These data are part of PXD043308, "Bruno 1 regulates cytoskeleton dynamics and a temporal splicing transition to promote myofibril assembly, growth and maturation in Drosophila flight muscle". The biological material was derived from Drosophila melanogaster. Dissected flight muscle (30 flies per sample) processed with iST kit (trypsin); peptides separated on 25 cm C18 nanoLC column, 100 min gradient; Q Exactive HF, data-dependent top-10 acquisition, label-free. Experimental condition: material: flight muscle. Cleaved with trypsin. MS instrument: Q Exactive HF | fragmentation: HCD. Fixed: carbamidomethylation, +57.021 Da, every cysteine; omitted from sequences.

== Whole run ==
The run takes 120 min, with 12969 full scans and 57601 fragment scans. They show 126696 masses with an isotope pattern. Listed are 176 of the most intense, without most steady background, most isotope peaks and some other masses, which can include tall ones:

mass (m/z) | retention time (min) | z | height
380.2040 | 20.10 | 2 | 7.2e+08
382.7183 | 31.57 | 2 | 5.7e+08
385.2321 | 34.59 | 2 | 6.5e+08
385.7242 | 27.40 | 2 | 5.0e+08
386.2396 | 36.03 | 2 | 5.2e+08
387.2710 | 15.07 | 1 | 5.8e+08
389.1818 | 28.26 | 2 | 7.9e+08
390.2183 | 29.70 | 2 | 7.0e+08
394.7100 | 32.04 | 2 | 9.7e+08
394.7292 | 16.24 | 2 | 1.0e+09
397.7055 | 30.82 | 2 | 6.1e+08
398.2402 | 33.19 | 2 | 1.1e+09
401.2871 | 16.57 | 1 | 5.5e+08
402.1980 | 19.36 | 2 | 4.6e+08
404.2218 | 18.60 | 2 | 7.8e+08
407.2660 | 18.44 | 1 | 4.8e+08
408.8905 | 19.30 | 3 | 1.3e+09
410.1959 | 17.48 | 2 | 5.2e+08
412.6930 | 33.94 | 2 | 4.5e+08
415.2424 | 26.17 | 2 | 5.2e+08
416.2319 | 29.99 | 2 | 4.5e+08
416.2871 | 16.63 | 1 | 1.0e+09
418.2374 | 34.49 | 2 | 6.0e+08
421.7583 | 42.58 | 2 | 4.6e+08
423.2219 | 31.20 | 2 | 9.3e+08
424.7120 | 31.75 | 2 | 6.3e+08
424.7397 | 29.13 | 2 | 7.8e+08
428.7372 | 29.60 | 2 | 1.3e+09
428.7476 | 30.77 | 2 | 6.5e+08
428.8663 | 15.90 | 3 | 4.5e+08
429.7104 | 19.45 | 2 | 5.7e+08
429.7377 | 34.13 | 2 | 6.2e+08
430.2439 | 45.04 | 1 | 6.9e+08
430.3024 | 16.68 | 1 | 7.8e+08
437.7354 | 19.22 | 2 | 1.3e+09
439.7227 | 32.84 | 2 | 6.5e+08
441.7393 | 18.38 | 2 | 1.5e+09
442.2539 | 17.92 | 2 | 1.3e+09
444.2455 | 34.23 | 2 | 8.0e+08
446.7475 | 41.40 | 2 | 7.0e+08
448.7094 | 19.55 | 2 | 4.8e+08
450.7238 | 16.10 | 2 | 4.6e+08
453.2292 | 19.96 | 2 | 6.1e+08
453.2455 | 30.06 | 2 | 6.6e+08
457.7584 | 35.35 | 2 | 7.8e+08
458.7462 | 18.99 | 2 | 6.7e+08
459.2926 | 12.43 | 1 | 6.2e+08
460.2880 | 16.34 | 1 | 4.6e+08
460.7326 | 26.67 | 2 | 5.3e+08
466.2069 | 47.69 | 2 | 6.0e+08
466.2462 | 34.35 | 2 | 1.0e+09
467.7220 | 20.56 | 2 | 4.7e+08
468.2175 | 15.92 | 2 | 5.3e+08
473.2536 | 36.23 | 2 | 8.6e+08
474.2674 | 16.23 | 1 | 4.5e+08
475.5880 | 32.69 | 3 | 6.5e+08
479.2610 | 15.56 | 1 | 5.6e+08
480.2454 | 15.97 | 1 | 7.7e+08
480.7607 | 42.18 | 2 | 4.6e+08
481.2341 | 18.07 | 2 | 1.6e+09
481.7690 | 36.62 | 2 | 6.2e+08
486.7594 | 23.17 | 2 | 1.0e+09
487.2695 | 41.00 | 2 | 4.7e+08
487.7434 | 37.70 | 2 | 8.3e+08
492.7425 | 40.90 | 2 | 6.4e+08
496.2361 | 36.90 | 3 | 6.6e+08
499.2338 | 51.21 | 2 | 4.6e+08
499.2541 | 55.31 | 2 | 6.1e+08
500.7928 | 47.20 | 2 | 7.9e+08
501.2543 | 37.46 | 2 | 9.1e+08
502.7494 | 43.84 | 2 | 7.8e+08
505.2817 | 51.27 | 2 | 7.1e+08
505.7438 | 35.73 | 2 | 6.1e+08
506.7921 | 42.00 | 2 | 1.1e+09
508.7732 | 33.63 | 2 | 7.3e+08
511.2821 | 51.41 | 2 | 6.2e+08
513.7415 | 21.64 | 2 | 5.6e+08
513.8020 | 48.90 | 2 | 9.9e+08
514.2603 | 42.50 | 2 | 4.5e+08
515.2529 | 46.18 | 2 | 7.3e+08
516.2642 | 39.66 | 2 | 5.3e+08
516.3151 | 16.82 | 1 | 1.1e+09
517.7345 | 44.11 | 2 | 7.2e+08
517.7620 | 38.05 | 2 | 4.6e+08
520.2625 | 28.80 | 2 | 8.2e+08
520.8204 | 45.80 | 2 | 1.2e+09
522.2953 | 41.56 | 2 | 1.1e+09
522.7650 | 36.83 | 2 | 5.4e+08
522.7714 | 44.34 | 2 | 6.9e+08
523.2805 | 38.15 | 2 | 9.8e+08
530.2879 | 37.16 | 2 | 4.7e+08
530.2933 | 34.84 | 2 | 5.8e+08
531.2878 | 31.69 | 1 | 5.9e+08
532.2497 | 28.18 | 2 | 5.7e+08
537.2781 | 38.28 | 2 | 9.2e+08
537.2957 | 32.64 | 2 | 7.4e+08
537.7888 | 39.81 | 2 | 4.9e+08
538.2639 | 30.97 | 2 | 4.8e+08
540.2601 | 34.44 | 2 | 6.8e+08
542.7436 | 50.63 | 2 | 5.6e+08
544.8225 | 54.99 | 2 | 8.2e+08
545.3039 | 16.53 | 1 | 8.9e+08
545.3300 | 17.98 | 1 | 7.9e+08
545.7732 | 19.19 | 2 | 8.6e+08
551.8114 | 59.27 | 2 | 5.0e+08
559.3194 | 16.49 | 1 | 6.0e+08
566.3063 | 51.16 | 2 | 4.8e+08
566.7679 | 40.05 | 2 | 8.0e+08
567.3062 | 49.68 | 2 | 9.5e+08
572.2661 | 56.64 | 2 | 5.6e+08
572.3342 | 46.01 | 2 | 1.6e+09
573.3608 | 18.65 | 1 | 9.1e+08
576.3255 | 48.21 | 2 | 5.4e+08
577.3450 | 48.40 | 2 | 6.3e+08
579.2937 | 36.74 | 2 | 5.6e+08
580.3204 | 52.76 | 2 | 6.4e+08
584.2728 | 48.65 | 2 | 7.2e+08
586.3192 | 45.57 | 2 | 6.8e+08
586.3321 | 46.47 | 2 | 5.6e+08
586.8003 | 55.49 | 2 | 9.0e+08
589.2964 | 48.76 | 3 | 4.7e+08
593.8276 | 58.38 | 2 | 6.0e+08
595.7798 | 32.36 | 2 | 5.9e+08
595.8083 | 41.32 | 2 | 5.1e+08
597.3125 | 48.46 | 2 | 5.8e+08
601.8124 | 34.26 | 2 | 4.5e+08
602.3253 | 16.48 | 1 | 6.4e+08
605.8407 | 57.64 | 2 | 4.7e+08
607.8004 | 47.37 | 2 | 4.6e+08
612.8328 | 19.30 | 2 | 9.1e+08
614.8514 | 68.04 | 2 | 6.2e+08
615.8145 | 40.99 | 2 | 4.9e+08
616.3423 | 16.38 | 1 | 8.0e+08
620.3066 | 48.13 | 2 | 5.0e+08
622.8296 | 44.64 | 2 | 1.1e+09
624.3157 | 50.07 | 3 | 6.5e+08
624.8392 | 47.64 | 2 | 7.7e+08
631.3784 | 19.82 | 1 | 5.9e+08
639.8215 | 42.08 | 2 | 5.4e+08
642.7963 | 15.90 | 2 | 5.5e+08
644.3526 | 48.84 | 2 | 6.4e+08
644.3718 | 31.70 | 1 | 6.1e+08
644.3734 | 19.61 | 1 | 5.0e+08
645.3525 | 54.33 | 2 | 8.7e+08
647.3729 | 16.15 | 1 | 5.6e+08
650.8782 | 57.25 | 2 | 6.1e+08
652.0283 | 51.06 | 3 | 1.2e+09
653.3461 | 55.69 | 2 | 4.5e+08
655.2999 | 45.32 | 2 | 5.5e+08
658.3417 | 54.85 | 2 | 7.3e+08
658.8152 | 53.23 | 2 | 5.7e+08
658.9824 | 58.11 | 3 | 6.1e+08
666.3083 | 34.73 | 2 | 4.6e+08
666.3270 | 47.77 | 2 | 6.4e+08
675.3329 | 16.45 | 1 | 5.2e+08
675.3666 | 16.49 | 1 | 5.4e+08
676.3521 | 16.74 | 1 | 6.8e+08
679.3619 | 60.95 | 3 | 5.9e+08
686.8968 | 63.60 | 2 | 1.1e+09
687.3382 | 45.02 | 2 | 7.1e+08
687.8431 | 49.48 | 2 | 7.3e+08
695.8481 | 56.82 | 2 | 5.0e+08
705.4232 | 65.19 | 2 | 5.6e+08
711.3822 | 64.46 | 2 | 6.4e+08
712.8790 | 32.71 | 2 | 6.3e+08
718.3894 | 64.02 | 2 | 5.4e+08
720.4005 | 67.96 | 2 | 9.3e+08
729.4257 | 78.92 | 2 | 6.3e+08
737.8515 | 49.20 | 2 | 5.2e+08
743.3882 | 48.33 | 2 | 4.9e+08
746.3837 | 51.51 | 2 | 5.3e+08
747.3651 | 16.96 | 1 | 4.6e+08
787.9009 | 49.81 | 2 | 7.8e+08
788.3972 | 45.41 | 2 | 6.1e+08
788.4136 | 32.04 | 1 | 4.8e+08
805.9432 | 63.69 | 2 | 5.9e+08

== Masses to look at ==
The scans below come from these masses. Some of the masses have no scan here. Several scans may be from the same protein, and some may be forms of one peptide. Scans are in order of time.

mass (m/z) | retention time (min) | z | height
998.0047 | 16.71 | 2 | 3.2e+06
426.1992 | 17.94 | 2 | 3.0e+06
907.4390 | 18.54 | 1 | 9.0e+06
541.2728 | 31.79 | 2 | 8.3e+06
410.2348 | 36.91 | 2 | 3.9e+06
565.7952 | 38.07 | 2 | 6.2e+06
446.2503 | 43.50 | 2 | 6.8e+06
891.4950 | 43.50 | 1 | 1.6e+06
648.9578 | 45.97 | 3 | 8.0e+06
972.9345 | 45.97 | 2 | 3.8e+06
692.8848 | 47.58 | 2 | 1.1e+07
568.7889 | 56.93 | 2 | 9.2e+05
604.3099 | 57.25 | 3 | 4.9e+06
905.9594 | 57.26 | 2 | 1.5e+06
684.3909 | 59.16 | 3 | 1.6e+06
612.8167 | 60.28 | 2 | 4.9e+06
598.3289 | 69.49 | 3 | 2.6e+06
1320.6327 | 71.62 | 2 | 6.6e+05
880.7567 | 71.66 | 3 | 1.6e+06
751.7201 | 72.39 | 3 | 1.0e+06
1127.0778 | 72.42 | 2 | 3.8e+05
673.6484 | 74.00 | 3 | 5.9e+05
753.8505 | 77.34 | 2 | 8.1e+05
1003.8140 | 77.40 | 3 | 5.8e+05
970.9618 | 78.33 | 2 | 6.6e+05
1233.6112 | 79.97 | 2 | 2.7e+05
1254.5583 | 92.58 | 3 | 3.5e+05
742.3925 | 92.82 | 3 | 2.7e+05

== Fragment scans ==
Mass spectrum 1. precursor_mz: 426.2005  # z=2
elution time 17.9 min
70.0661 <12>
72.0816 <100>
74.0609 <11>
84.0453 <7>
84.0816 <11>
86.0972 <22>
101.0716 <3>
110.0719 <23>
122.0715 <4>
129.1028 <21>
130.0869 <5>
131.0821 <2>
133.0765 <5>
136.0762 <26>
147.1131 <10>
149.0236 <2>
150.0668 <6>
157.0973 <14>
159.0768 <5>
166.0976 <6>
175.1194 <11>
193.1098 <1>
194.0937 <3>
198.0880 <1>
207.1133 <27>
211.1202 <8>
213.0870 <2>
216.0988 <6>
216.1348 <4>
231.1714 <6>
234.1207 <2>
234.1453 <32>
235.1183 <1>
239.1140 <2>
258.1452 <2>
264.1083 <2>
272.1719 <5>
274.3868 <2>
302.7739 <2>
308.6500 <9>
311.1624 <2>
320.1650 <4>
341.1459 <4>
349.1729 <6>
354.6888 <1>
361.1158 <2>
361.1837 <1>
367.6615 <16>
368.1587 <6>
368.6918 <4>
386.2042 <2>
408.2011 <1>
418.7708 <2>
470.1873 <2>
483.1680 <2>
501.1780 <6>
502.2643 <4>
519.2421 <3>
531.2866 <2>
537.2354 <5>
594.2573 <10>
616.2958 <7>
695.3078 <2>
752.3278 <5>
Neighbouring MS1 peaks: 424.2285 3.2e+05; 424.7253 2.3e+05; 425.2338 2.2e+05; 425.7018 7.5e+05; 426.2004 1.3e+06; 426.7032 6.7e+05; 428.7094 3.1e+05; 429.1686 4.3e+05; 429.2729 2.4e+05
Peak annotations: {"y1": 147.1131, "y2": 234.1453, "y3": 349.1729, "y5": 537.2354, "y6": 594.2573, "y7": 695.3078, "y8": 752.3278, "b2": 157.0973, "b3": 258.1452, "y1-17": 130.0869, "y2-18": 216.1348, "y8-18^2": 367.6615, "a2": 129.1028, "int. GT-28": 131.0821, "int. GT": 159.0768, "int. GTG-18": 198.0880, "int. GTG": 216.0988, "int. GGMD": 361.1158, "imm(V)": 72.0816, "imm(T)": 74.0609, "imm(K-17)": 84.0816}
Plausible peptides:
- VGTGGMDSK (0.99)

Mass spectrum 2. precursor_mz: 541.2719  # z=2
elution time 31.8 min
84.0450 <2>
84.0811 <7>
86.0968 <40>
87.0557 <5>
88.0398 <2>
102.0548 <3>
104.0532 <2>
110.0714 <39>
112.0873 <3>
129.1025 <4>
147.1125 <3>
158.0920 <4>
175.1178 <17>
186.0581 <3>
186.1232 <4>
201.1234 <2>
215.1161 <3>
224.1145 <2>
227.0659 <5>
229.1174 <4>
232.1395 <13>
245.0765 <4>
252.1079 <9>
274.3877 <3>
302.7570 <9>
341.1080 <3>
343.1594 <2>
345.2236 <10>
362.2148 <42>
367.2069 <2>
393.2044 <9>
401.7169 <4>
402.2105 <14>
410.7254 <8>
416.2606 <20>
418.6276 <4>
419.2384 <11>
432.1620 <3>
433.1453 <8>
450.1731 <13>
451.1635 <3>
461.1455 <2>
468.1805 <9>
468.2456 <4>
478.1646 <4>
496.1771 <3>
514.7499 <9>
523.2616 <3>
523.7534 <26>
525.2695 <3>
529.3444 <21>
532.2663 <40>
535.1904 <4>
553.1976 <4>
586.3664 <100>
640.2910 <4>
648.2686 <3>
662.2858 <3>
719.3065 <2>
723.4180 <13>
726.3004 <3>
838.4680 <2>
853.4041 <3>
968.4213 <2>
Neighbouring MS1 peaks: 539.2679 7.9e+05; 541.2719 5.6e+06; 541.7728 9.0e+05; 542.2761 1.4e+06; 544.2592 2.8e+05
Peak annotations: {"y1": 175.1178, "y2": 232.1395, "y3": 345.2236, "y4": 416.2606, "y5": 529.3444, "y6": 586.3664, "y7": 723.4180, "y7^2": 362.2148, "y8^2": 419.2384, "b2": 245.0765, "b4": 496.1771, "b5": 553.1976, "y1-17": 158.0920, "y2-17": 215.1161, "y8-17^2": 410.7254, "b2-18": 227.0659, "b3-18": 341.1080, "b4-18": 478.1646, "b5-18": 535.1904, "b6-18": 648.2686, "b7-18": 719.3065, "a1": 102.0548, "a4": 468.1805, "parent-18^2": 532.2663, "int. NH-28": 224.1145, "int. NH": 252.1079, "imm(E-18)": 84.0450, "imm(L/I)": 86.0968, "imm(N)": 87.0557, "imm(D)": 88.0398, "imm(H)": 110.0714, "imm(R-17)": 112.0873}
Plausible peptides:
- EDNHGLALGR (0.99)

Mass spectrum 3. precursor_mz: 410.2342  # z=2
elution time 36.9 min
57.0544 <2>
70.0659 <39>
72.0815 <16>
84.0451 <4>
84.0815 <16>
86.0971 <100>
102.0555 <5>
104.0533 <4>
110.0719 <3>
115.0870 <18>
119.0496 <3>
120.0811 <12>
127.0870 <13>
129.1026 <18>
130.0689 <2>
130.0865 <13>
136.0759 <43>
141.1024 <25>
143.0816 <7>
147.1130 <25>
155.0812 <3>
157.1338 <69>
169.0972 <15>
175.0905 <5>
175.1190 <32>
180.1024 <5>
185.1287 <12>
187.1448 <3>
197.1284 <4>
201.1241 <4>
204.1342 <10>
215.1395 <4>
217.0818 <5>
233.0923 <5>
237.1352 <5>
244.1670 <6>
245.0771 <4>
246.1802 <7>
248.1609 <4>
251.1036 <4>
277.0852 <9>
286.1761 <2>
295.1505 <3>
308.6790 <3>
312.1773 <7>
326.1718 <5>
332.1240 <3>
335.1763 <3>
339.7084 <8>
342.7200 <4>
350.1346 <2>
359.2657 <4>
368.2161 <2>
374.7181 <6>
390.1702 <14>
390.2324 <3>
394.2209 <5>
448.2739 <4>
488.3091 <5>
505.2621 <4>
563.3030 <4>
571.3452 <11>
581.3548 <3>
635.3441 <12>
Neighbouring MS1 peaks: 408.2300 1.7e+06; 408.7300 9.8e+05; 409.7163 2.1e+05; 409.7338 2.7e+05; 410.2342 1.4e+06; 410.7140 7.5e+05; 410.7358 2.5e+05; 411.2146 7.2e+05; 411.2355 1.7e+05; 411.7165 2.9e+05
Peak annotations: {"y1": 147.1130, "y2": 246.1802, "y3": 359.2657, "y4": 488.3091, "y5": 635.3441, "y6^2": 374.7181, "b2": 185.1287, "y1-18": 129.1026, "y1-17": 130.0865, "y5-64": 571.3452, "y6-64^2": 342.7200, "a2": 157.1338, "int. LM[Oxidation]E": 390.1702, "imm(V)": 72.0815, "imm(E-18)": 84.0451, "imm(K-17)": 84.0815, "imm(L/I)": 86.0971, "imm(E)": 102.0555, "imm(M)": 104.0533}
Plausible peptides:
- ALM[Oxidation]ELVK (0.99)

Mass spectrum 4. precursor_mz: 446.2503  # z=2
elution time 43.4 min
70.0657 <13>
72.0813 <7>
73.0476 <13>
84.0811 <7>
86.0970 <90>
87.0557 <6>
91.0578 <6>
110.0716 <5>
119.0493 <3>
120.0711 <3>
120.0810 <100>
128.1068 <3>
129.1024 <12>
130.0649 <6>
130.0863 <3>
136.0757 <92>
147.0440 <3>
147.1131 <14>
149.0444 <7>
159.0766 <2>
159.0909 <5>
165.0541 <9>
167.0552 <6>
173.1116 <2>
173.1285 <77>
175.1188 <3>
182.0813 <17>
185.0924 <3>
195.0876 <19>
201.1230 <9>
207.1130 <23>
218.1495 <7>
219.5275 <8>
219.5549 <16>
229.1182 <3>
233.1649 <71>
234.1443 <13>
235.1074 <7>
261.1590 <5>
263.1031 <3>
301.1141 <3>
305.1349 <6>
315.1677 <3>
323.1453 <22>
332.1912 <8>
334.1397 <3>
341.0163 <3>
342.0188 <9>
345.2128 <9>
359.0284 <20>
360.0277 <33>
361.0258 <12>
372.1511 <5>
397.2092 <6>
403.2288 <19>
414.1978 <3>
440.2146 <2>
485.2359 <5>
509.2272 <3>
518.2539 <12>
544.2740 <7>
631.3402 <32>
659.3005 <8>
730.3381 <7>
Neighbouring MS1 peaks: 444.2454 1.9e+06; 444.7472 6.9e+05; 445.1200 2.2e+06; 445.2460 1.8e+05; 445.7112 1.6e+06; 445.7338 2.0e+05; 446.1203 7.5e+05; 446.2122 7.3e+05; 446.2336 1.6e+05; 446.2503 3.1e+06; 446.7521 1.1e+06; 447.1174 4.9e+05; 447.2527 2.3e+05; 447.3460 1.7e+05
Peak annotations: {"y1": 147.1131, "y2": 218.1495, "y3": 332.1912, "y4": 403.2288, "y5": 518.2539, "y6": 631.3402, "b2": 261.1590, "y1-18": 129.1024, "y1-17": 130.0863, "y2-17": 201.1230, "y3-17": 315.1677, "a2": 233.1649, "int. DAN": 301.1141, "int. DANA": 372.1511, "int. LDAN": 414.1978, "imm(K-17)": 84.0811, "imm(L/I)": 86.0970, "imm(N)": 87.0557, "imm(F)": 120.0810}
Plausible peptides:
- FILDANAK (0.99)

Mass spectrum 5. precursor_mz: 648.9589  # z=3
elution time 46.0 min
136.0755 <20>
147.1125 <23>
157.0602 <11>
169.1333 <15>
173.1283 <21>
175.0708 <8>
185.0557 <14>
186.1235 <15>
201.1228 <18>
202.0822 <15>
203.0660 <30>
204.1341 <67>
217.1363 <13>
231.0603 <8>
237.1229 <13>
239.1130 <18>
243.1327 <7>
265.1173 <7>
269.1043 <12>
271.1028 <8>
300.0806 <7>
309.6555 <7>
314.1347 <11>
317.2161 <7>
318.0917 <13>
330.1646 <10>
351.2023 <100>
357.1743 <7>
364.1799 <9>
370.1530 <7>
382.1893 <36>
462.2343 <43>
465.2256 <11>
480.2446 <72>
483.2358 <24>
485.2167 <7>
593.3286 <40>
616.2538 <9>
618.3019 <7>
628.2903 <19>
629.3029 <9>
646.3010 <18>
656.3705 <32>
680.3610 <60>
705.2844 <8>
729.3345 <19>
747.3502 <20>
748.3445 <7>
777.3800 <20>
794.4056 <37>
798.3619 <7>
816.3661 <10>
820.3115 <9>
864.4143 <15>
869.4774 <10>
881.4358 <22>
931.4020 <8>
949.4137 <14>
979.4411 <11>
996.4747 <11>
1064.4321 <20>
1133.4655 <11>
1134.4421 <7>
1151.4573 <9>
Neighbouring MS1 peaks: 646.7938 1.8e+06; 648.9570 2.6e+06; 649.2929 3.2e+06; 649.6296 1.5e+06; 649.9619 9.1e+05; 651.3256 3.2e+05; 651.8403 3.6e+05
Peak annotations: {"y1": 147.1125, "y2": 204.1341, "y3": 351.2023, "y4": 480.2446, "y5": 593.3286, "y6": 680.3610, "y7": 794.4056, "y8": 881.4358, "b3": 382.1893, "b4": 483.2358, "b5": 646.3010, "b6": 747.3502, "b8": 949.4137, "b9": 1064.4321, "b10": 1151.4573, "y2-18": 186.1235, "y4-18": 462.2343, "y7-17": 777.3800, "y8-17": 864.4143, "y9-17": 979.4411, "b3-18": 364.1799, "b4-18": 465.2256, "b5-18": 628.2903, "b6-18": 729.3345, "b7-18": 816.3661, "b8-18": 931.4020, "b10-18": 1133.4655, "a2": 217.1363, "a5": 618.3019, "int. SI-28": 173.1283, "int. SD-28": 175.0708, "int. SD-18": 185.0557, "int. SI": 201.1228, "int. SN": 202.0822, "int. SD": 203.0660, "int. DD": 231.0603, "int. TY-28": 237.1229, "int. HT": 239.1130, "int. IE": 243.1327, "int. TY": 265.1173, "int. MH": 269.1043, "int. SDD-18": 300.0806, "int. SDD": 318.0917, "int. SIE": 330.1646, "int. MHT": 370.1530, "imm(Y)": 136.0755}
Plausible peptides:
- LMHTYTSDDSNSIEFGK (0.99)

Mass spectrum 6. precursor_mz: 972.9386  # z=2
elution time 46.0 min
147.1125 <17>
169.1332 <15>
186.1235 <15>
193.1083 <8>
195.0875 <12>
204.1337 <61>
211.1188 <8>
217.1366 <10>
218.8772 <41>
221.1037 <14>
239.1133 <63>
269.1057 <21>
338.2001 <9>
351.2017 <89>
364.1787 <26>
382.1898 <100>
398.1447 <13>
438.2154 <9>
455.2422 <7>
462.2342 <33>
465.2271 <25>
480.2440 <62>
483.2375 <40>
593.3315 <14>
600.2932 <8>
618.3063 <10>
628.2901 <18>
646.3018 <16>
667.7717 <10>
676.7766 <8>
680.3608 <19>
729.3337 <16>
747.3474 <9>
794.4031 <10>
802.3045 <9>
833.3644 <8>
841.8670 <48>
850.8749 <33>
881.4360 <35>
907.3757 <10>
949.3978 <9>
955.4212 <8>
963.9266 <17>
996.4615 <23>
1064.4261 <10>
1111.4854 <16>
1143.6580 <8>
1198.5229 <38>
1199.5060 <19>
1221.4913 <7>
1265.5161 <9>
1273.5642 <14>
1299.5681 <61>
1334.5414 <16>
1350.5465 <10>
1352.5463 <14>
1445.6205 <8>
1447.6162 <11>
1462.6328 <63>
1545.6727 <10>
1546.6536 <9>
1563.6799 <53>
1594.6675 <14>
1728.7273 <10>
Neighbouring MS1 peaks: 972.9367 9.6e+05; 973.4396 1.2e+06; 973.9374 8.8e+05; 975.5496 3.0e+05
Same neutral mass as scan 5, at another charge and at about the same time. Shared peaks include that scan's y1, y2, y3, y4, y5, y6, y7 and y8.
Peak annotations: {"y1": 147.1125, "y2": 204.1337, "y3": 351.2017, "y4": 480.2440, "y5": 593.3315, "y6": 680.3608, "y7": 794.4031, "y8": 881.4360, "y9": 996.4615, "y10": 1111.4854, "y11": 1198.5229, "y12": 1299.5681, "y13": 1462.6328, "y14": 1563.6799, "y15^2": 850.8749, "b3": 382.1898, "b4": 483.2375, "b5": 646.3018, "b6": 747.3474, "b9": 1064.4261, "b11": 1265.5161, "b12": 1352.5463, "b12^2": 676.7766, "b14": 1594.6675, "y2-18": 186.1235, "y4-18": 462.2342, "y14-18": 1545.6727, "y14-17": 1546.6536, "y15-18^2": 841.8670, "b3-18": 364.1787, "b4-18": 465.2271, "b5-18": 628.2901, "b6-18": 729.3337, "b12-18": 1334.5414, "b12-18^2": 667.7717, "b13-18": 1447.6162, "a2": 217.1366, "a4": 455.2422, "a5": 618.3063, "parent-18^2": 963.9266, "int. HT-28": 211.1188, "int. HT-18": 221.1037, "int. HT": 239.1133, "int. MH": 269.1057}
Plausible peptides:
- LMHTYTSDDSNSIEFGK (0.99)

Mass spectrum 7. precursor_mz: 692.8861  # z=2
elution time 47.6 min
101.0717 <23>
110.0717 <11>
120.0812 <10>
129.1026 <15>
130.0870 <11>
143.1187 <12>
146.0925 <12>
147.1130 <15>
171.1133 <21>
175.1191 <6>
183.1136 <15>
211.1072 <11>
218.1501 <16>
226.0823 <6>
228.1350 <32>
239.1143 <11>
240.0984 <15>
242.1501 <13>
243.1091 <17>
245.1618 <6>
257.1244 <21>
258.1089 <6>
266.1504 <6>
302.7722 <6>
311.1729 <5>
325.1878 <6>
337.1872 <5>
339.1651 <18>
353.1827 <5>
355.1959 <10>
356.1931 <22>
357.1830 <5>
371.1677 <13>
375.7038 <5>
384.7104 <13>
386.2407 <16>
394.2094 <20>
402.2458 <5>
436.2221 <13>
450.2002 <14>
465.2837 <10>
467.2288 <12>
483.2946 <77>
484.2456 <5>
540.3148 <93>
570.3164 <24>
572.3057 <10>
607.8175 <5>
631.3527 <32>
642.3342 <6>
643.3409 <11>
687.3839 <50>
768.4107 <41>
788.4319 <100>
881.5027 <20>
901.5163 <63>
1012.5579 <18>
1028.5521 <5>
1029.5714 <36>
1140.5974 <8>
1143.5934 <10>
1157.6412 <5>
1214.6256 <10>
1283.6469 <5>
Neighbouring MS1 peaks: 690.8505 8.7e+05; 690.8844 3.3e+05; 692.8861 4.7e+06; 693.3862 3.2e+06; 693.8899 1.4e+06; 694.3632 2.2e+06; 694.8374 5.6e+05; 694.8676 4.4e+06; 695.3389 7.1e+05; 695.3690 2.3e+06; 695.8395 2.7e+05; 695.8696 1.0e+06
Peak annotations: {"y1": 147.1130, "y2": 218.1501, "y4": 386.2407, "y5": 483.2946, "y6": 540.3148, "y7": 687.3839, "y8": 788.4319, "y9": 901.5163, "y10": 1029.5714, "y11": 1157.6412, "b2": 228.1350, "b3": 356.1931, "y1-18": 129.1026, "y1-17": 130.0870, "y10-17": 1012.5579, "y11-17": 1140.5974, "y11-18^2": 570.3164, "b2-17": 211.1072, "b3-17": 339.1651, "b4-17": 467.2288, "int. QL": 242.1501, "int. NQ": 243.1091, "int. QQ": 257.1244, "int. PPA": 266.1504, "int. PPAA": 337.1872, "int. NQQ": 371.1677, "imm(Q)": 101.0717, "imm(F)": 120.0812}
Plausible peptides:
- LNQQLTFGPPAAK (0.99)

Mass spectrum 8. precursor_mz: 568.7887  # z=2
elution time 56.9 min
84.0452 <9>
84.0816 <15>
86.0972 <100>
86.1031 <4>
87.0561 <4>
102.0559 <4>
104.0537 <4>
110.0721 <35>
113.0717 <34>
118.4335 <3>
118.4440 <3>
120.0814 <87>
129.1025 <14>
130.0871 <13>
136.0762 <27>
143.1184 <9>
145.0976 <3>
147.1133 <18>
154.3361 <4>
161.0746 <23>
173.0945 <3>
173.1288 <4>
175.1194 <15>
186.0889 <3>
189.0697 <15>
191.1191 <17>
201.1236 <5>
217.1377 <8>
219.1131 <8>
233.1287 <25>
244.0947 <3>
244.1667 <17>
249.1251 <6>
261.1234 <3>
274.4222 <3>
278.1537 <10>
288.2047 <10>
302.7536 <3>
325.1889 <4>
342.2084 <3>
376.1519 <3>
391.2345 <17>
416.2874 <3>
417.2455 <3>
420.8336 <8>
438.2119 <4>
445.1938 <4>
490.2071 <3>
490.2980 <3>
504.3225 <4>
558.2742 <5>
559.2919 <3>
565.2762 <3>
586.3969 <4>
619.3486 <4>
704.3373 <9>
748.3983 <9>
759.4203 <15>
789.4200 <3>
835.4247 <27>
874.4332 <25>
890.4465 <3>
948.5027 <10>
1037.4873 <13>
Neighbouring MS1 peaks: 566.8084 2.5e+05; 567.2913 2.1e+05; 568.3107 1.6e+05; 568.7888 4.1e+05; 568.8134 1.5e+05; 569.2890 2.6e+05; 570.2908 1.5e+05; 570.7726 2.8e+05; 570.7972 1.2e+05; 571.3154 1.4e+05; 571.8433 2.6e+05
Peak annotations: {"y1": 147.1133, "y2": 278.1537, "y3": 391.2345, "y4": 504.3225, "y5": 619.3486, "y6": 748.3983, "y7": 835.4247, "y8": 948.5027, "b2": 189.0697, "y1-18": 129.1025, "y1-17": 130.0871, "a2": 161.0746, "int. LSED": 445.1938, "imm(E-18)": 84.0452, "imm(K-17)": 84.0816, "imm(L/I)": 86.0972, "imm(E)": 102.0559, "imm(M)": 104.0537}
Plausible peptides:
- GMLSEDILMK (0.99)

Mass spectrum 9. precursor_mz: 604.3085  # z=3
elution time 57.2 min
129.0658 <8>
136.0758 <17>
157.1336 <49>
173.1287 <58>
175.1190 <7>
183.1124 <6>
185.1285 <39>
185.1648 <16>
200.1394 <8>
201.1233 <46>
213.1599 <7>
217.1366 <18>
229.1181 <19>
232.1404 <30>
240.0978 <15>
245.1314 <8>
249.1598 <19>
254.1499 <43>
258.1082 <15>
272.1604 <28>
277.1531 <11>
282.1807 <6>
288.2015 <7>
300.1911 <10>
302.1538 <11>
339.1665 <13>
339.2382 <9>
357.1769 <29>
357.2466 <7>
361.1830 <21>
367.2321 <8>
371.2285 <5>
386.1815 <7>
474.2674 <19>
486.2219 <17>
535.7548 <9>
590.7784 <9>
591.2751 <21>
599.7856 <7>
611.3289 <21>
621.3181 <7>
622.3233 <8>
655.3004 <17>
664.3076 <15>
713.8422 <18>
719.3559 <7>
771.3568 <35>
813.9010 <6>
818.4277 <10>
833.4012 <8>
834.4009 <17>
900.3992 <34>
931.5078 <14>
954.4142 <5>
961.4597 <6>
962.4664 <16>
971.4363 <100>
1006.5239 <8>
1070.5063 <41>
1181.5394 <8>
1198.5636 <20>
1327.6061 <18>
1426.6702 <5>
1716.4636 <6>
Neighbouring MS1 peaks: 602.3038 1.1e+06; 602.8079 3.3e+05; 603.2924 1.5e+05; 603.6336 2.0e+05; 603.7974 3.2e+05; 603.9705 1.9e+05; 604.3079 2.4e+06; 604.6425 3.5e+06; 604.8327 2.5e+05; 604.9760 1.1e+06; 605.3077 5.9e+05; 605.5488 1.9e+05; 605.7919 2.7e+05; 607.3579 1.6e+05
Peak annotations: {"y1": 175.1190, "y2": 232.1404, "y3": 361.1830, "y4": 474.2674, "y5": 611.3289, "y6": 771.3568, "y6^2": 386.1815, "y7": 900.3992, "y8": 971.4363, "y8^2": 486.2219, "y9": 1070.5063, "y9^2": 535.7548, "y10": 1198.5636, "y10^2": 599.7856, "y11": 1327.6061, "y11^2": 664.3076, "y12": 1426.6702, "y12^2": 713.8422, "y14^2": 813.9010, "b2": 185.1285, "b3": 272.1604, "y8-17": 954.4142, "y10-17": 1181.5394, "y10-18^2": 590.7784, "y10-17^2": 591.2751, "y11-18^2": 655.3004, "b3-18": 254.1499, "b4-18": 367.2321, "a2": 157.1336, "int. SI-28": 173.1287, "int. SI-18": 183.1124, "int. IV-28": 185.1648, "int. SI": 201.1233, "int. IV": 213.1599, "int. VE": 229.1181, "int. EQ-18": 240.0978, "int. EQ": 258.1082, "int. SIV-18": 282.1807, "int. SIV": 300.1911, "int. VEQ-18": 339.1665, "int. VEQ": 357.1769, "int. ASIV": 371.2285}
Plausible peptides:
- LASIVEQVAECHLEGR (0.99)

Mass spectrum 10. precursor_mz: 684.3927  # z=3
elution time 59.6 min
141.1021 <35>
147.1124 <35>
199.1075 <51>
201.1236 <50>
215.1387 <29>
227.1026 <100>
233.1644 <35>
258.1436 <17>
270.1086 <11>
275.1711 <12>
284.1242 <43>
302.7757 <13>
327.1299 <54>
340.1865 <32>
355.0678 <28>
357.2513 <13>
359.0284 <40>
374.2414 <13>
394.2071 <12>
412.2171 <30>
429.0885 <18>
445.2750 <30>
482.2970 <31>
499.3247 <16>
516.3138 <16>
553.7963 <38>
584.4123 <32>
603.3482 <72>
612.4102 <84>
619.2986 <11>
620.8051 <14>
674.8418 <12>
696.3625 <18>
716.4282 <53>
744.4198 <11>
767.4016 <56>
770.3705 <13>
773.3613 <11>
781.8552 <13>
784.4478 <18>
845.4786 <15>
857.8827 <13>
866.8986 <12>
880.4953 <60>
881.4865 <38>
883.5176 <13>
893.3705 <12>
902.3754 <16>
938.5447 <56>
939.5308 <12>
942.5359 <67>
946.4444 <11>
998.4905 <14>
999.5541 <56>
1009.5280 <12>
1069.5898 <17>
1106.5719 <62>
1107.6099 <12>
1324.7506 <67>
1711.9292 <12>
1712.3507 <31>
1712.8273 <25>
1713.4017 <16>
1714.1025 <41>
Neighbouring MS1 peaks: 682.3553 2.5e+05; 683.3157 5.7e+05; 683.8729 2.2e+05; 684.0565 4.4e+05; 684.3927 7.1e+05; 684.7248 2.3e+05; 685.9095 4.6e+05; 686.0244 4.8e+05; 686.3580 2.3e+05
Peak annotations: -
Plausible peptides: unidentified

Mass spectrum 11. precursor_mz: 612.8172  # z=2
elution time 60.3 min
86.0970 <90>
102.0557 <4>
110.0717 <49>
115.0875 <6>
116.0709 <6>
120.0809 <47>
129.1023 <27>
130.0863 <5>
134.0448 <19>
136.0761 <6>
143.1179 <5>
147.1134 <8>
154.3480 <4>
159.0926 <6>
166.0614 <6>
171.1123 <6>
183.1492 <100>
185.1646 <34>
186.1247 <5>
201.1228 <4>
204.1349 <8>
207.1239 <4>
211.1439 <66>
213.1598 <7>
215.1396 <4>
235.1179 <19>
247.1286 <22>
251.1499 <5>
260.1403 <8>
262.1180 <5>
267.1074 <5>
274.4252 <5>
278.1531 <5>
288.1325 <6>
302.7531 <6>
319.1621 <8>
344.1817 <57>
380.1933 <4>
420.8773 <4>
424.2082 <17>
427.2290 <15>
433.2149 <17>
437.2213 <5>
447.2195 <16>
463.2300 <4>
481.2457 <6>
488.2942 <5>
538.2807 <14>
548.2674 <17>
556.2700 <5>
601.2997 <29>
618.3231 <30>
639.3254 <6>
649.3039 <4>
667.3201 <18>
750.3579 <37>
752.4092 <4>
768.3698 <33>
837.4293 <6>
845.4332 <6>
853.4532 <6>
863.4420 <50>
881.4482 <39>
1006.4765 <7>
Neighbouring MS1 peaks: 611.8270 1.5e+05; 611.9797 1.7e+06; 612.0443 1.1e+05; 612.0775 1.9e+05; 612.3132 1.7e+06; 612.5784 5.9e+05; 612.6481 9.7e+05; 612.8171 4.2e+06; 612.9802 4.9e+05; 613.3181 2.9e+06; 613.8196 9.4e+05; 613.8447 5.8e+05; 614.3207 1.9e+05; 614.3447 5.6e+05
Peak annotations: {"y1": 134.0448, "y2": 247.1286, "y3": 344.1817, "b2": 288.1325, "b4": 538.2807, "b5": 667.3201, "b6": 768.3698, "b7": 881.4482, "b5-18": 649.3039, "b6-18": 750.3579, "b7-18": 863.4420, "a2": 260.1403, "a5": 639.3254, "a7": 853.4532, "int. LP-28": 183.1492, "int. LP": 211.1439, "int. TL": 215.1396, "int. LH": 251.1499, "int. HE": 267.1074, "int. LHE": 380.1933, "imm(L/I)": 86.0970, "imm(E)": 102.0557, "imm(H)": 110.0717, "imm(W)": 159.0926}
Plausible peptides:
- TWLHETLPLD (0.99)

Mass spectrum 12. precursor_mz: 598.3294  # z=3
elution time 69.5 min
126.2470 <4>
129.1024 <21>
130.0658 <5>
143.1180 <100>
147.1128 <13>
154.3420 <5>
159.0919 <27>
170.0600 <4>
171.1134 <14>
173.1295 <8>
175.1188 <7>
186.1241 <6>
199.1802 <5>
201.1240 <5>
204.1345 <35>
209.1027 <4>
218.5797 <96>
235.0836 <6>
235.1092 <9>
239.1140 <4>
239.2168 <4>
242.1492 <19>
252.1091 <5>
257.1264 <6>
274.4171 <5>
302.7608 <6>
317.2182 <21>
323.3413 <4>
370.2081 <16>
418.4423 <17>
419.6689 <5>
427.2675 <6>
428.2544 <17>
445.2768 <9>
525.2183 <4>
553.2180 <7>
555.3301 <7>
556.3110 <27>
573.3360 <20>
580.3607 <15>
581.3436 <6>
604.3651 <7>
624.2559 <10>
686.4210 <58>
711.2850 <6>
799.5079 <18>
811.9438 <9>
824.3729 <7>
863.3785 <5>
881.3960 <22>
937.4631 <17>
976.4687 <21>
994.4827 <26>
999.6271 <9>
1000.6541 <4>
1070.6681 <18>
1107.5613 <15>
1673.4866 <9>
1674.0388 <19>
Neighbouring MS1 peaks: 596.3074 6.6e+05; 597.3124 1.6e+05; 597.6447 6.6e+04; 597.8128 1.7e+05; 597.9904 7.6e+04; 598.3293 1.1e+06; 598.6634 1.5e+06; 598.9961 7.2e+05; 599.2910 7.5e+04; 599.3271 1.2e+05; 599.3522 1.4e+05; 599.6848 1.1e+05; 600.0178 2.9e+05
Peak annotations: {"y1": 147.1128, "y2": 204.1345, "y3": 317.2182, "y4": 445.2768, "y5": 573.3360, "y6": 686.4210, "y7": 799.5079, "y9": 999.6271, "y10": 1070.6681, "y11^2": 604.3651, "y14^2": 811.9438, "b2": 171.1134, "b8": 881.3960, "b9": 994.4827, "b10": 1107.5613, "y1-18": 129.1024, "y2-18": 186.1241, "y4-18": 427.2675, "y4-17": 428.2544, "y5-17": 556.3110, "b8-18": 863.3785, "b9-18": 976.4687, "a2": 143.1180, "int. SL-28": 173.1295, "int. SL": 201.1240, "int. HA": 209.1027, "int. LQ": 242.1492, "int. NH": 252.1091, "int. QQ": 257.1264, "int. LQQ": 370.2081, "int. DWNH": 553.2180, "imm(W)": 159.0919}
Plausible peptides:
- GLDWNHASLILQQLGK (0.99)

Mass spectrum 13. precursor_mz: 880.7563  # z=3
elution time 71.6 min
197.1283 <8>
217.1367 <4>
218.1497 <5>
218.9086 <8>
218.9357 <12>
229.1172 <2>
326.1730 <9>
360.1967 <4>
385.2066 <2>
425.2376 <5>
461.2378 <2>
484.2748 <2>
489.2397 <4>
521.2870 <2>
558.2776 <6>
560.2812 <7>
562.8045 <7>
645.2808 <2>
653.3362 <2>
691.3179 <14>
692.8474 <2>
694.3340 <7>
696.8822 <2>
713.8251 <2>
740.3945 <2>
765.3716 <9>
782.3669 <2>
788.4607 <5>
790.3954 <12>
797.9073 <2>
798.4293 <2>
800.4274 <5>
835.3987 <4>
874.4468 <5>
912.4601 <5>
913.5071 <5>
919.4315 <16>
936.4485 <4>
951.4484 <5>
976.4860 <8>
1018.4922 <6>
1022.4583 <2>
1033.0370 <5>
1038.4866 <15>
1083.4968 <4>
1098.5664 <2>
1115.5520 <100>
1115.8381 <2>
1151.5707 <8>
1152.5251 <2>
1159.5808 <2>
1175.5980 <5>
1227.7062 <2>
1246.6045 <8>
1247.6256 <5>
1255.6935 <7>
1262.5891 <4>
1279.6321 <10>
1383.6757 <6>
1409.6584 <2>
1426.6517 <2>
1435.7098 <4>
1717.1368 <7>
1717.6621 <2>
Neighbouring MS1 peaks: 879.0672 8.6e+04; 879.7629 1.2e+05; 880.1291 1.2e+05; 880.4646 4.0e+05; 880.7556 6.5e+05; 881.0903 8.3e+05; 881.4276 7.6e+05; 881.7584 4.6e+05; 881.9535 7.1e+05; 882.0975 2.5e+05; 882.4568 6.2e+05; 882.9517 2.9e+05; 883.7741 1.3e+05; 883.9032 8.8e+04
Peak annotations: {"y3": 360.1967, "y4": 489.2397, "y5": 560.2812, "y6": 691.3179, "y7": 790.3954, "y8": 919.4315, "y9": 1018.4922, "y10": 1115.5520, "y10^2": 558.2776, "b6": 653.3362, "b7": 782.3669, "b10": 1083.4968, "b14": 1426.6517, "y24-17^2": 1262.5891, "b8-18": 835.3987, "b9-18": 936.4485, "b11-18": 1152.5251, "int. VP": 197.1283, "int. VE": 229.1172, "int. PVE": 326.1730, "int. VPVE": 425.2376}
Plausible peptides:
- VGTFFTEATESANAVPVEVMAENAR (0.99)

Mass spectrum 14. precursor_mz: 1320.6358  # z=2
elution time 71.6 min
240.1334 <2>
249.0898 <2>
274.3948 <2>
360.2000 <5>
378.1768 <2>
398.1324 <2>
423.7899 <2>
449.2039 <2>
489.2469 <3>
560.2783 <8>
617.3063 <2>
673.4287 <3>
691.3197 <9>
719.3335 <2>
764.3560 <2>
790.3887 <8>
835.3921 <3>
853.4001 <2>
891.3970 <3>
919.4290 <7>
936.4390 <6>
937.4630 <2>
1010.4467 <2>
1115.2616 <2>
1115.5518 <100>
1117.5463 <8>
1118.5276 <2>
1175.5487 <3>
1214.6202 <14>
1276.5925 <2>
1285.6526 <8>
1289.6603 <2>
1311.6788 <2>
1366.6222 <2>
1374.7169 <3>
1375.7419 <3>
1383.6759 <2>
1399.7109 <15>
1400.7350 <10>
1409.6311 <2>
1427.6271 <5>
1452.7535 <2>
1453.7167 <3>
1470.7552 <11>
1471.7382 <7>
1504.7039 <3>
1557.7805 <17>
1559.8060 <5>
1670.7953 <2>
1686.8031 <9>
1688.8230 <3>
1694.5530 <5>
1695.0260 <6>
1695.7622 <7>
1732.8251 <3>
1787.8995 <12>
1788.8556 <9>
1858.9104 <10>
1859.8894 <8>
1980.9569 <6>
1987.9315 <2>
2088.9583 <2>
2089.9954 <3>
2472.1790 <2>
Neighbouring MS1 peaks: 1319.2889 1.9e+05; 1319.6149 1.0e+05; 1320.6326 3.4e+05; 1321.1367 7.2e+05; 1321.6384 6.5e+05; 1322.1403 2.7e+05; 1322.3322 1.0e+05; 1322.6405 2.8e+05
Same neutral mass as scan 13, at another charge and at about the same time. The peaks in common include scan 13's y3, y4, y5, y6, y7, y8 and y10.
Peak annotations: {"y3": 360.2000, "y4": 489.2469, "y5": 560.2783, "y6": 691.3197, "y7": 790.3887, "y8": 919.4290, "y10": 1115.5518, "y11": 1214.6202, "y12": 1285.6526, "y13": 1399.7109, "y14": 1470.7552, "y15": 1557.7805, "y16": 1686.8031, "y18": 1858.9104, "y19": 1987.9315, "y20": 2088.9583, "y21^2": 1118.5276, "b8": 853.4001, "y14-18": 1452.7535, "y14-17": 1453.7167, "b3-18": 240.1334, "b7-18": 764.3560, "b8-18": 835.3921, "b9-18": 936.4390, "b14-17": 1409.6311, "int. FTEA": 449.2039}
Plausible peptides:
- VGTFFTEATESANAVPVEVMAENAR (0.99)

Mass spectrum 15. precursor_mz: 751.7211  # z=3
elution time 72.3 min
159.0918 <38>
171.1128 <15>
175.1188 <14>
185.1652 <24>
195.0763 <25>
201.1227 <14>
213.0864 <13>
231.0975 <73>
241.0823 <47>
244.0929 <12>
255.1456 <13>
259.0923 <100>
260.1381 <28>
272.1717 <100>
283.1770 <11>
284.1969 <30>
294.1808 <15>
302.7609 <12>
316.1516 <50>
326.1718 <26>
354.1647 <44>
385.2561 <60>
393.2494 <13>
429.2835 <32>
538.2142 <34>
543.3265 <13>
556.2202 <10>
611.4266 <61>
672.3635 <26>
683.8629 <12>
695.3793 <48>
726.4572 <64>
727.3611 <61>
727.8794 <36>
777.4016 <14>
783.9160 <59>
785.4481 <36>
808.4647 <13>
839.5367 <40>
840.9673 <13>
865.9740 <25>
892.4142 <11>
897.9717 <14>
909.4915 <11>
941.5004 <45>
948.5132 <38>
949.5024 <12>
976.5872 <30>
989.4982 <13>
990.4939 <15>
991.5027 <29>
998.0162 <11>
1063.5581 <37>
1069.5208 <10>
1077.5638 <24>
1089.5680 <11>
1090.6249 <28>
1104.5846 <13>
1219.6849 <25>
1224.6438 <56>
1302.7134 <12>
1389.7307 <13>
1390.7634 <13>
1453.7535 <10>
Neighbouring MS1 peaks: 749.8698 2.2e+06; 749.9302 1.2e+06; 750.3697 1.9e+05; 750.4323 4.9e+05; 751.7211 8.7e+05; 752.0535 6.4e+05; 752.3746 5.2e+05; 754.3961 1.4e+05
Peak annotations: {"y1": 175.1188, "y2": 272.1717, "y3": 385.2561, "y5": 611.4266, "y6": 726.4572, "y7": 839.5367, "y8": 976.5872, "y9": 1090.6249, "y10": 1219.6849, "y11^2": 683.8629, "y12": 1453.7535, "y13^2": 783.9160, "y15^2": 897.9717, "y16^2": 941.5004, "y17^2": 998.0162, "b2": 259.0923, "b17^2": 991.5027, "y2-17": 255.1456, "y11-64": 1302.7134, "y15-64^2": 865.9740, "y16-64^2": 909.4915, "b2-18": 241.0823, "b3-18": 354.1647, "b5-18": 556.2202, "a2": 231.0975, "int. IS": 201.1227, "int. EN": 244.0929, "int. ISD": 316.1516}
Plausible peptides:
- EEISDLLSM[Oxidation]ENHIDLIIPR (0.99)

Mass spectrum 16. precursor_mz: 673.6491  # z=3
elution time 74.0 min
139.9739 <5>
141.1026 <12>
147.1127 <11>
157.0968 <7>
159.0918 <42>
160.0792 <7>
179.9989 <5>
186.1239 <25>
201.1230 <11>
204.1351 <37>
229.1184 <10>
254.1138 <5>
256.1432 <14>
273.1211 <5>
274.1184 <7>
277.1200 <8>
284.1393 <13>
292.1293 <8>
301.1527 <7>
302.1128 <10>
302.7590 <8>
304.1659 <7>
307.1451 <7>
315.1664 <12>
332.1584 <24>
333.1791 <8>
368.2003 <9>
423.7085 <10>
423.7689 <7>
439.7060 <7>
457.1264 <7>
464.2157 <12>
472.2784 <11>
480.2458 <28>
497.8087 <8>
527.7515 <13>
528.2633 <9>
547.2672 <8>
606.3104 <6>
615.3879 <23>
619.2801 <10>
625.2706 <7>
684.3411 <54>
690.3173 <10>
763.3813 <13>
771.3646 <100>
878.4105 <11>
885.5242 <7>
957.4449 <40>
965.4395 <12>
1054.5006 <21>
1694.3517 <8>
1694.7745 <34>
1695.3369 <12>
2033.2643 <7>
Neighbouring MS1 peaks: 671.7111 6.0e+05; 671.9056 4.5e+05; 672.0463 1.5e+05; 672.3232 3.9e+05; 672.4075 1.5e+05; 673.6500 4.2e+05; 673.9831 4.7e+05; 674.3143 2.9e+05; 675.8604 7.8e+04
Peak annotations: -
Plausible peptides: unassigned

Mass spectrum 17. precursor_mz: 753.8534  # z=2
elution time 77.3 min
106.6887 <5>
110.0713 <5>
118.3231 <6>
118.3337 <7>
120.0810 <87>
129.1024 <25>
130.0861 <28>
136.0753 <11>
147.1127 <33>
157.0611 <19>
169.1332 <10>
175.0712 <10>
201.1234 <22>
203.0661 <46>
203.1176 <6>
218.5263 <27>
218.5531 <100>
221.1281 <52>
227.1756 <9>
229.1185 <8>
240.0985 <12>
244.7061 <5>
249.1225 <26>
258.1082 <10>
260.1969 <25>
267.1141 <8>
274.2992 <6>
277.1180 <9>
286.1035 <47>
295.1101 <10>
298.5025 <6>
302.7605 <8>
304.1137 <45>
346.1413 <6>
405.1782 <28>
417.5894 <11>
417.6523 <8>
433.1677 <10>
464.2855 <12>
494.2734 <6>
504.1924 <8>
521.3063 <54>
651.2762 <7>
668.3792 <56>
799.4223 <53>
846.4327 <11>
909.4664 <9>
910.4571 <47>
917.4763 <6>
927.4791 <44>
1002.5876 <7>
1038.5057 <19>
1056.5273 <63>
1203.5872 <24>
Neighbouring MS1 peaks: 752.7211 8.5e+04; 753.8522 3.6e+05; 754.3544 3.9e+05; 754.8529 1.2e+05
Peak annotations: {"y1": 147.1127, "y2": 260.1969, "y4": 464.2855, "y5": 521.3063, "y6": 668.3792, "y7": 799.4223, "y8": 927.4791, "y9": 1056.5273, "y10": 1203.5872, "b2": 203.0661, "b3": 304.1137, "y1-18": 129.1024, "y1-17": 130.0861, "y8-17": 910.4571, "y9-18": 1038.5057, "b3-18": 286.1035, "b4-18": 433.1677, "a2": 175.0712, "int. TF-28": 221.1281, "int. EQ-18": 240.0985, "int. TF": 249.1225, "int. EQ": 258.1082, "int. FE": 277.1180, "int. FEQ": 405.1782, "imm(F)": 120.0810}
Plausible peptides:
- SDTFEQMFGGFLK (0.99)

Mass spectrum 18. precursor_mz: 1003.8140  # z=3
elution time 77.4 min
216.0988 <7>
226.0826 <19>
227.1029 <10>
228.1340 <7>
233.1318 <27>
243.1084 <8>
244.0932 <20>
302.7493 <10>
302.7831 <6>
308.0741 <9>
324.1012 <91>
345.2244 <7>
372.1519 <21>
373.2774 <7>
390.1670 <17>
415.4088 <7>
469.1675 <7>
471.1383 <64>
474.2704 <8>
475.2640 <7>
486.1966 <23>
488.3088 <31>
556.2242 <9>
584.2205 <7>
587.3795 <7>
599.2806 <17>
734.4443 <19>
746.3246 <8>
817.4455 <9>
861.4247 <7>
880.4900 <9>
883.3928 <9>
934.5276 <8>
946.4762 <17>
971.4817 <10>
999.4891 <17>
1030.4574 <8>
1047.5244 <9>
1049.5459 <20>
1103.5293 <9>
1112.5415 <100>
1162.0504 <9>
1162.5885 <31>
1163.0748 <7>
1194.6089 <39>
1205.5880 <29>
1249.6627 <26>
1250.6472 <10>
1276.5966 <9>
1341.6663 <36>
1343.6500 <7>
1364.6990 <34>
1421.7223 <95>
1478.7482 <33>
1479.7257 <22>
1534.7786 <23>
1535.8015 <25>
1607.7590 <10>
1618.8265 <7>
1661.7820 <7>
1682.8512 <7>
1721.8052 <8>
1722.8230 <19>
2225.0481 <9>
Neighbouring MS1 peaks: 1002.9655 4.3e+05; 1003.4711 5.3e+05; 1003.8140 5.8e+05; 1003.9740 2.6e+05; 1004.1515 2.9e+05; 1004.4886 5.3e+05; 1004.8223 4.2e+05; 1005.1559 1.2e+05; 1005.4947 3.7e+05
Peak annotations: {"y3": 345.2244, "y4": 474.2704, "y7": 817.4455, "y8": 946.4762, "y9": 1047.5244, "y10": 1194.6089, "y11": 1341.6663, "y12": 1478.7482, "y13": 1607.7590, "y14": 1721.8052, "y14^2": 861.4247, "y16^2": 999.4891, "y18^2": 1112.5415, "y19^2": 1162.0504, "y20^2": 1205.5880, "b2": 244.0932, "b3": 372.1519, "b4": 486.1966, "b5": 599.2806, "y18-18^2": 1103.5293, "b2-18": 226.0826, "b4-17": 469.1675, "a2": 216.0988, "int. PEY": 390.1670, "y14 isotope": 1722.8230}
Plausible peptides:
- NEQNISVPEYLNEHFFTETLEEGLR at M+1 (0.99)

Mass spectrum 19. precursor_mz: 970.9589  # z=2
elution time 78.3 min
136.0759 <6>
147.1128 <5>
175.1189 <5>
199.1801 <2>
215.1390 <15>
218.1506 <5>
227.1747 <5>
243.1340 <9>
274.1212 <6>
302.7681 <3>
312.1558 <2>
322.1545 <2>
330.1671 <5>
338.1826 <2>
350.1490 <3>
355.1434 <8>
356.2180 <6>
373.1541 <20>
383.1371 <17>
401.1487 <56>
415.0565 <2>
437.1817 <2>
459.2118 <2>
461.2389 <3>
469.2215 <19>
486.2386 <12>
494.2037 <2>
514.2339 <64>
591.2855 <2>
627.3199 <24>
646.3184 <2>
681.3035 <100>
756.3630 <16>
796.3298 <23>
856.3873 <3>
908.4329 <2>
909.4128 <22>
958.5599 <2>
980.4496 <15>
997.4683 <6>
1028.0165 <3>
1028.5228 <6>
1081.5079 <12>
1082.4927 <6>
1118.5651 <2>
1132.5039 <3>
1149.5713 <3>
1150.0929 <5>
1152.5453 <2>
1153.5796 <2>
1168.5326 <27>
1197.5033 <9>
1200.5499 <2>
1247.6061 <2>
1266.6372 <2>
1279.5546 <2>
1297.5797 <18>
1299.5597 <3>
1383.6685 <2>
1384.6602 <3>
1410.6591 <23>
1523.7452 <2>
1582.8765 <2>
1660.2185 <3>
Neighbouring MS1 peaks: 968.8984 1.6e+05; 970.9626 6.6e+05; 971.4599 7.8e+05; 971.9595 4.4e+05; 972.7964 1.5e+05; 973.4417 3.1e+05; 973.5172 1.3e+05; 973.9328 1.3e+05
Peak annotations: {"y1": 175.1189, "y2": 338.1826, "y3": 469.2215, "y5": 681.3035, "y6": 796.3298, "y7": 909.4128, "y8": 980.4496, "y9": 1081.5079, "y10": 1168.5326, "y11": 1297.5797, "y12": 1410.6591, "y13": 1523.7452, "y11-18": 1279.5546, "int. II-28": 199.1801, "int. LE-28": 215.1390, "int. II": 227.1747, "int. LE": 243.1340, "int. LES-18": 312.1558, "int. LES": 330.1671, "int. ILE": 356.2180, "imm(Y)": 136.0759}
Plausible peptides:
- CGSIILESTALDPDMYR (0.99)

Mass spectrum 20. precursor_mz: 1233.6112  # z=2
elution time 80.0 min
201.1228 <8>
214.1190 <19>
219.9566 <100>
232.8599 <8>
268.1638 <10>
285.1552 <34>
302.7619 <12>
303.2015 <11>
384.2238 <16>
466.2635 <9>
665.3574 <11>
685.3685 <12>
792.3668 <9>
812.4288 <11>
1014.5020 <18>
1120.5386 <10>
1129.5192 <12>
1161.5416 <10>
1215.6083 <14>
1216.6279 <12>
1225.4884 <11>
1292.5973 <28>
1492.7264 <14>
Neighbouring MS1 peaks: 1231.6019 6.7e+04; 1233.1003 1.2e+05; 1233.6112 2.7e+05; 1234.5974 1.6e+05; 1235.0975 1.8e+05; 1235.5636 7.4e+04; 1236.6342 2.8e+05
Peak annotations: {"y3": 303.2015, "y4": 466.2635, "y6": 665.3574, "y7": 812.4288, "y9": 1014.5020, "y10": 1129.5192, "y11": 1292.5973, "y13": 1492.7264, "b3": 214.1190, "b4": 285.1552, "b5": 384.2238, "int. SL": 201.1228}
Plausible peptides:
- AAAAVGQSGLM[Oxidation]SLYDAMFAQYGVK at M+1 (0.90)

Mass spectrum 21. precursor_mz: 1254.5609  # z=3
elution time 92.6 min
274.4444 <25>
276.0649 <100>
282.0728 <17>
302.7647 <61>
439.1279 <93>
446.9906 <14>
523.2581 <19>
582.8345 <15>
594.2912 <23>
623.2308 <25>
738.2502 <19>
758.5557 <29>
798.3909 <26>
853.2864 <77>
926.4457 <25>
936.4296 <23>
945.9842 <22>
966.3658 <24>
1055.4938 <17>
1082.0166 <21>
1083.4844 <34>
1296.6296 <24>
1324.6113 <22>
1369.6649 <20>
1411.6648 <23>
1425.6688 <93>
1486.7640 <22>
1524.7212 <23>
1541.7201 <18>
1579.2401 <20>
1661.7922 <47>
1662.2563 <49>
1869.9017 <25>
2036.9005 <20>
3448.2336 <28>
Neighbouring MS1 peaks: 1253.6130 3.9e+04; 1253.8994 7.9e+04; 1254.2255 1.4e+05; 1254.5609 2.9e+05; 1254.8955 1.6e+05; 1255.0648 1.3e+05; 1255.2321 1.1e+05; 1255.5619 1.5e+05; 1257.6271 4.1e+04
Peak annotations: {"y8": 936.4296, "y9": 1083.4844, "y13": 1411.6648, "y18": 2036.9005, "y27^2": 1541.7201, "b2": 276.0649, "b3": 439.1279, "y14-18": 1524.7212}
Plausible peptides:
- CDYPAACNAMETLLIHEDLMSGAIFGDVCNMLK at M+2 (0.45)
- CDYPAACN[Deamidated]AMETLLIHEDLMSGAIFGDVCNMLK at M+1 (0.15)
A deamidated peptide is hard to tell from a heavier isotope of the unmodified one.

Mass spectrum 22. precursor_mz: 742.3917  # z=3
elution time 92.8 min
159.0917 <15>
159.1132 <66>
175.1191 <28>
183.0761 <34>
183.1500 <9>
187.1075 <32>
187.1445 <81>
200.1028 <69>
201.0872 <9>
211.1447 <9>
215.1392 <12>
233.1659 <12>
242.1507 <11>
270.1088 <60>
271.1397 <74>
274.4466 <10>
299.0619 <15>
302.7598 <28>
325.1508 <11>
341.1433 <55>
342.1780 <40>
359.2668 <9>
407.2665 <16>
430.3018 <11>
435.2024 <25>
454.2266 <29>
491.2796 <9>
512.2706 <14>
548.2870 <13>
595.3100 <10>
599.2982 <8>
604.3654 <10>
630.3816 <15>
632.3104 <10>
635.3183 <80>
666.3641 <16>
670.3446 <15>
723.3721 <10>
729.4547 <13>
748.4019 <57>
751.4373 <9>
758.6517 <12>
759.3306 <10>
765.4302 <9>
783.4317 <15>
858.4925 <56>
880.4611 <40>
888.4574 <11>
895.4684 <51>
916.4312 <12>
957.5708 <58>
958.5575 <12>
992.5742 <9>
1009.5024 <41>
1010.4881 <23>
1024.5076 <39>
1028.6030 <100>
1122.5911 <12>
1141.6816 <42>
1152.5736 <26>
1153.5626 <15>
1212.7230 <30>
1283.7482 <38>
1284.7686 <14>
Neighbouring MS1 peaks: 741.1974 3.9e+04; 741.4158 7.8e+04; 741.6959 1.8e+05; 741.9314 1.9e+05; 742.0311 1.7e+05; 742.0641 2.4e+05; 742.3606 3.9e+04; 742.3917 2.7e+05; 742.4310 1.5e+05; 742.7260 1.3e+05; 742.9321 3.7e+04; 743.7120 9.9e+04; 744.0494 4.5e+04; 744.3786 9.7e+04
Peak annotations: {"y3": 407.2665, "y5": 666.3641, "y6": 765.4302, "y7": 880.4611, "y8": 1009.5024, "y9": 1122.5911, "b2": 215.1392, "y6-17": 748.4019, "a2": 187.1445}
Plausible peptides:
- TIPITEATQFLEDVCVFIK at M+1 (0.90)

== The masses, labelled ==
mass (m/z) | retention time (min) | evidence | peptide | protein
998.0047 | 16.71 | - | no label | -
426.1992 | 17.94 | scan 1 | VGTGGMDSK | P5CS
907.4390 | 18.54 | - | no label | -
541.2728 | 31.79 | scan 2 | EDNHGLALGR | P5CS
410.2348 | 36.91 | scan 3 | ALM[Oxidation]ELVK | P5CS
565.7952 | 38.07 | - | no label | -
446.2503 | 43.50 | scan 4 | FILDANAK | P5CS
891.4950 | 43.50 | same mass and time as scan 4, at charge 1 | FILDANAK | P5CS
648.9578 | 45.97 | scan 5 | LMHTYTSDDSNSIEFGK | P5CS
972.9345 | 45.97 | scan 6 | LMHTYTSDDSNSIEFGK | P5CS
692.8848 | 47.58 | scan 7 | LNQQLTFGPPAAK | P5CS
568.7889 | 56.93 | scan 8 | GMLSEDILMK | RH54067p (Q8SXE7)
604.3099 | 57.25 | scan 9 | LASIVEQVAECHLEGR | P5CS
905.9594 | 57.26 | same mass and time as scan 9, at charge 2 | LASIVEQVAECHLEGR | P5CS
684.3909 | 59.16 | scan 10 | no label | -
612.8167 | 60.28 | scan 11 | TWLHETLPLD | P5CS
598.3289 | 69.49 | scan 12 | GLDWNHASLILQQLGK | RH54067p (Q8SXE7)
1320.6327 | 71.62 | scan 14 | VGTFFTEATESANAVPVEVMAENAR | P5CS
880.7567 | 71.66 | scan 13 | VGTFFTEATESANAVPVEVMAENAR | P5CS
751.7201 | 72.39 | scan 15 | EEISDLLSM[Oxidation]ENHIDLIIPR | P5CS
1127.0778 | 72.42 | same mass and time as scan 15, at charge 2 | EEISDLLSM[Oxidation]ENHIDLIIPR | P5CS
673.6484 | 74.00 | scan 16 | no label | -
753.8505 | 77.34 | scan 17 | SDTFEQMFGGFLK | RH54067p (Q8SXE7)
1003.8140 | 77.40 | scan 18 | NEQNISVPEYLNEHFFTETLEEGLR at M+1 | RH54067p (Q8SXE7)
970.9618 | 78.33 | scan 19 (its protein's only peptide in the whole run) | CGSIILESTALDPDMYR | Mhc-RB (rests on one peptide)
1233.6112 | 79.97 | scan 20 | AAAAVGQSGLM[Oxidation]SLYDAMFAQYGVK at M+1 | P5CS
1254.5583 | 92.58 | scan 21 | CDYPAACNAMETLLIHEDLMSGAIFGDVCNMLK at M+2 (only a guess) | P5CS, if the peptide is right
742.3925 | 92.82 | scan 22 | TIPITEATQFLEDVCVFIK at M+1 | RH54067p (Q8SXE7)

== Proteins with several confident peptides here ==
- Scans 1, 2, 3, 4, 5, 6, 7, 9, 11, 13, 14, 15 and 20: 11 peptides of Delta-1-pyrroline-5-carboxylate synthase (P5CS, Q9VNW6). These scans cover residues 71-96, 144-167, 270-286, 290-298, 332-356, 387-394, 501-507, 526-544, 636-648 and 767-776 of its 776 residues. Scan 21 may belong here too.
- Scans 8, 12, 17, 18 and 22: 5 peptides of RH54067p (CG9498, Q8SXE7). These scans cover residues 6-30, 83-101, 155-170 and 192-214 of its 424 residues.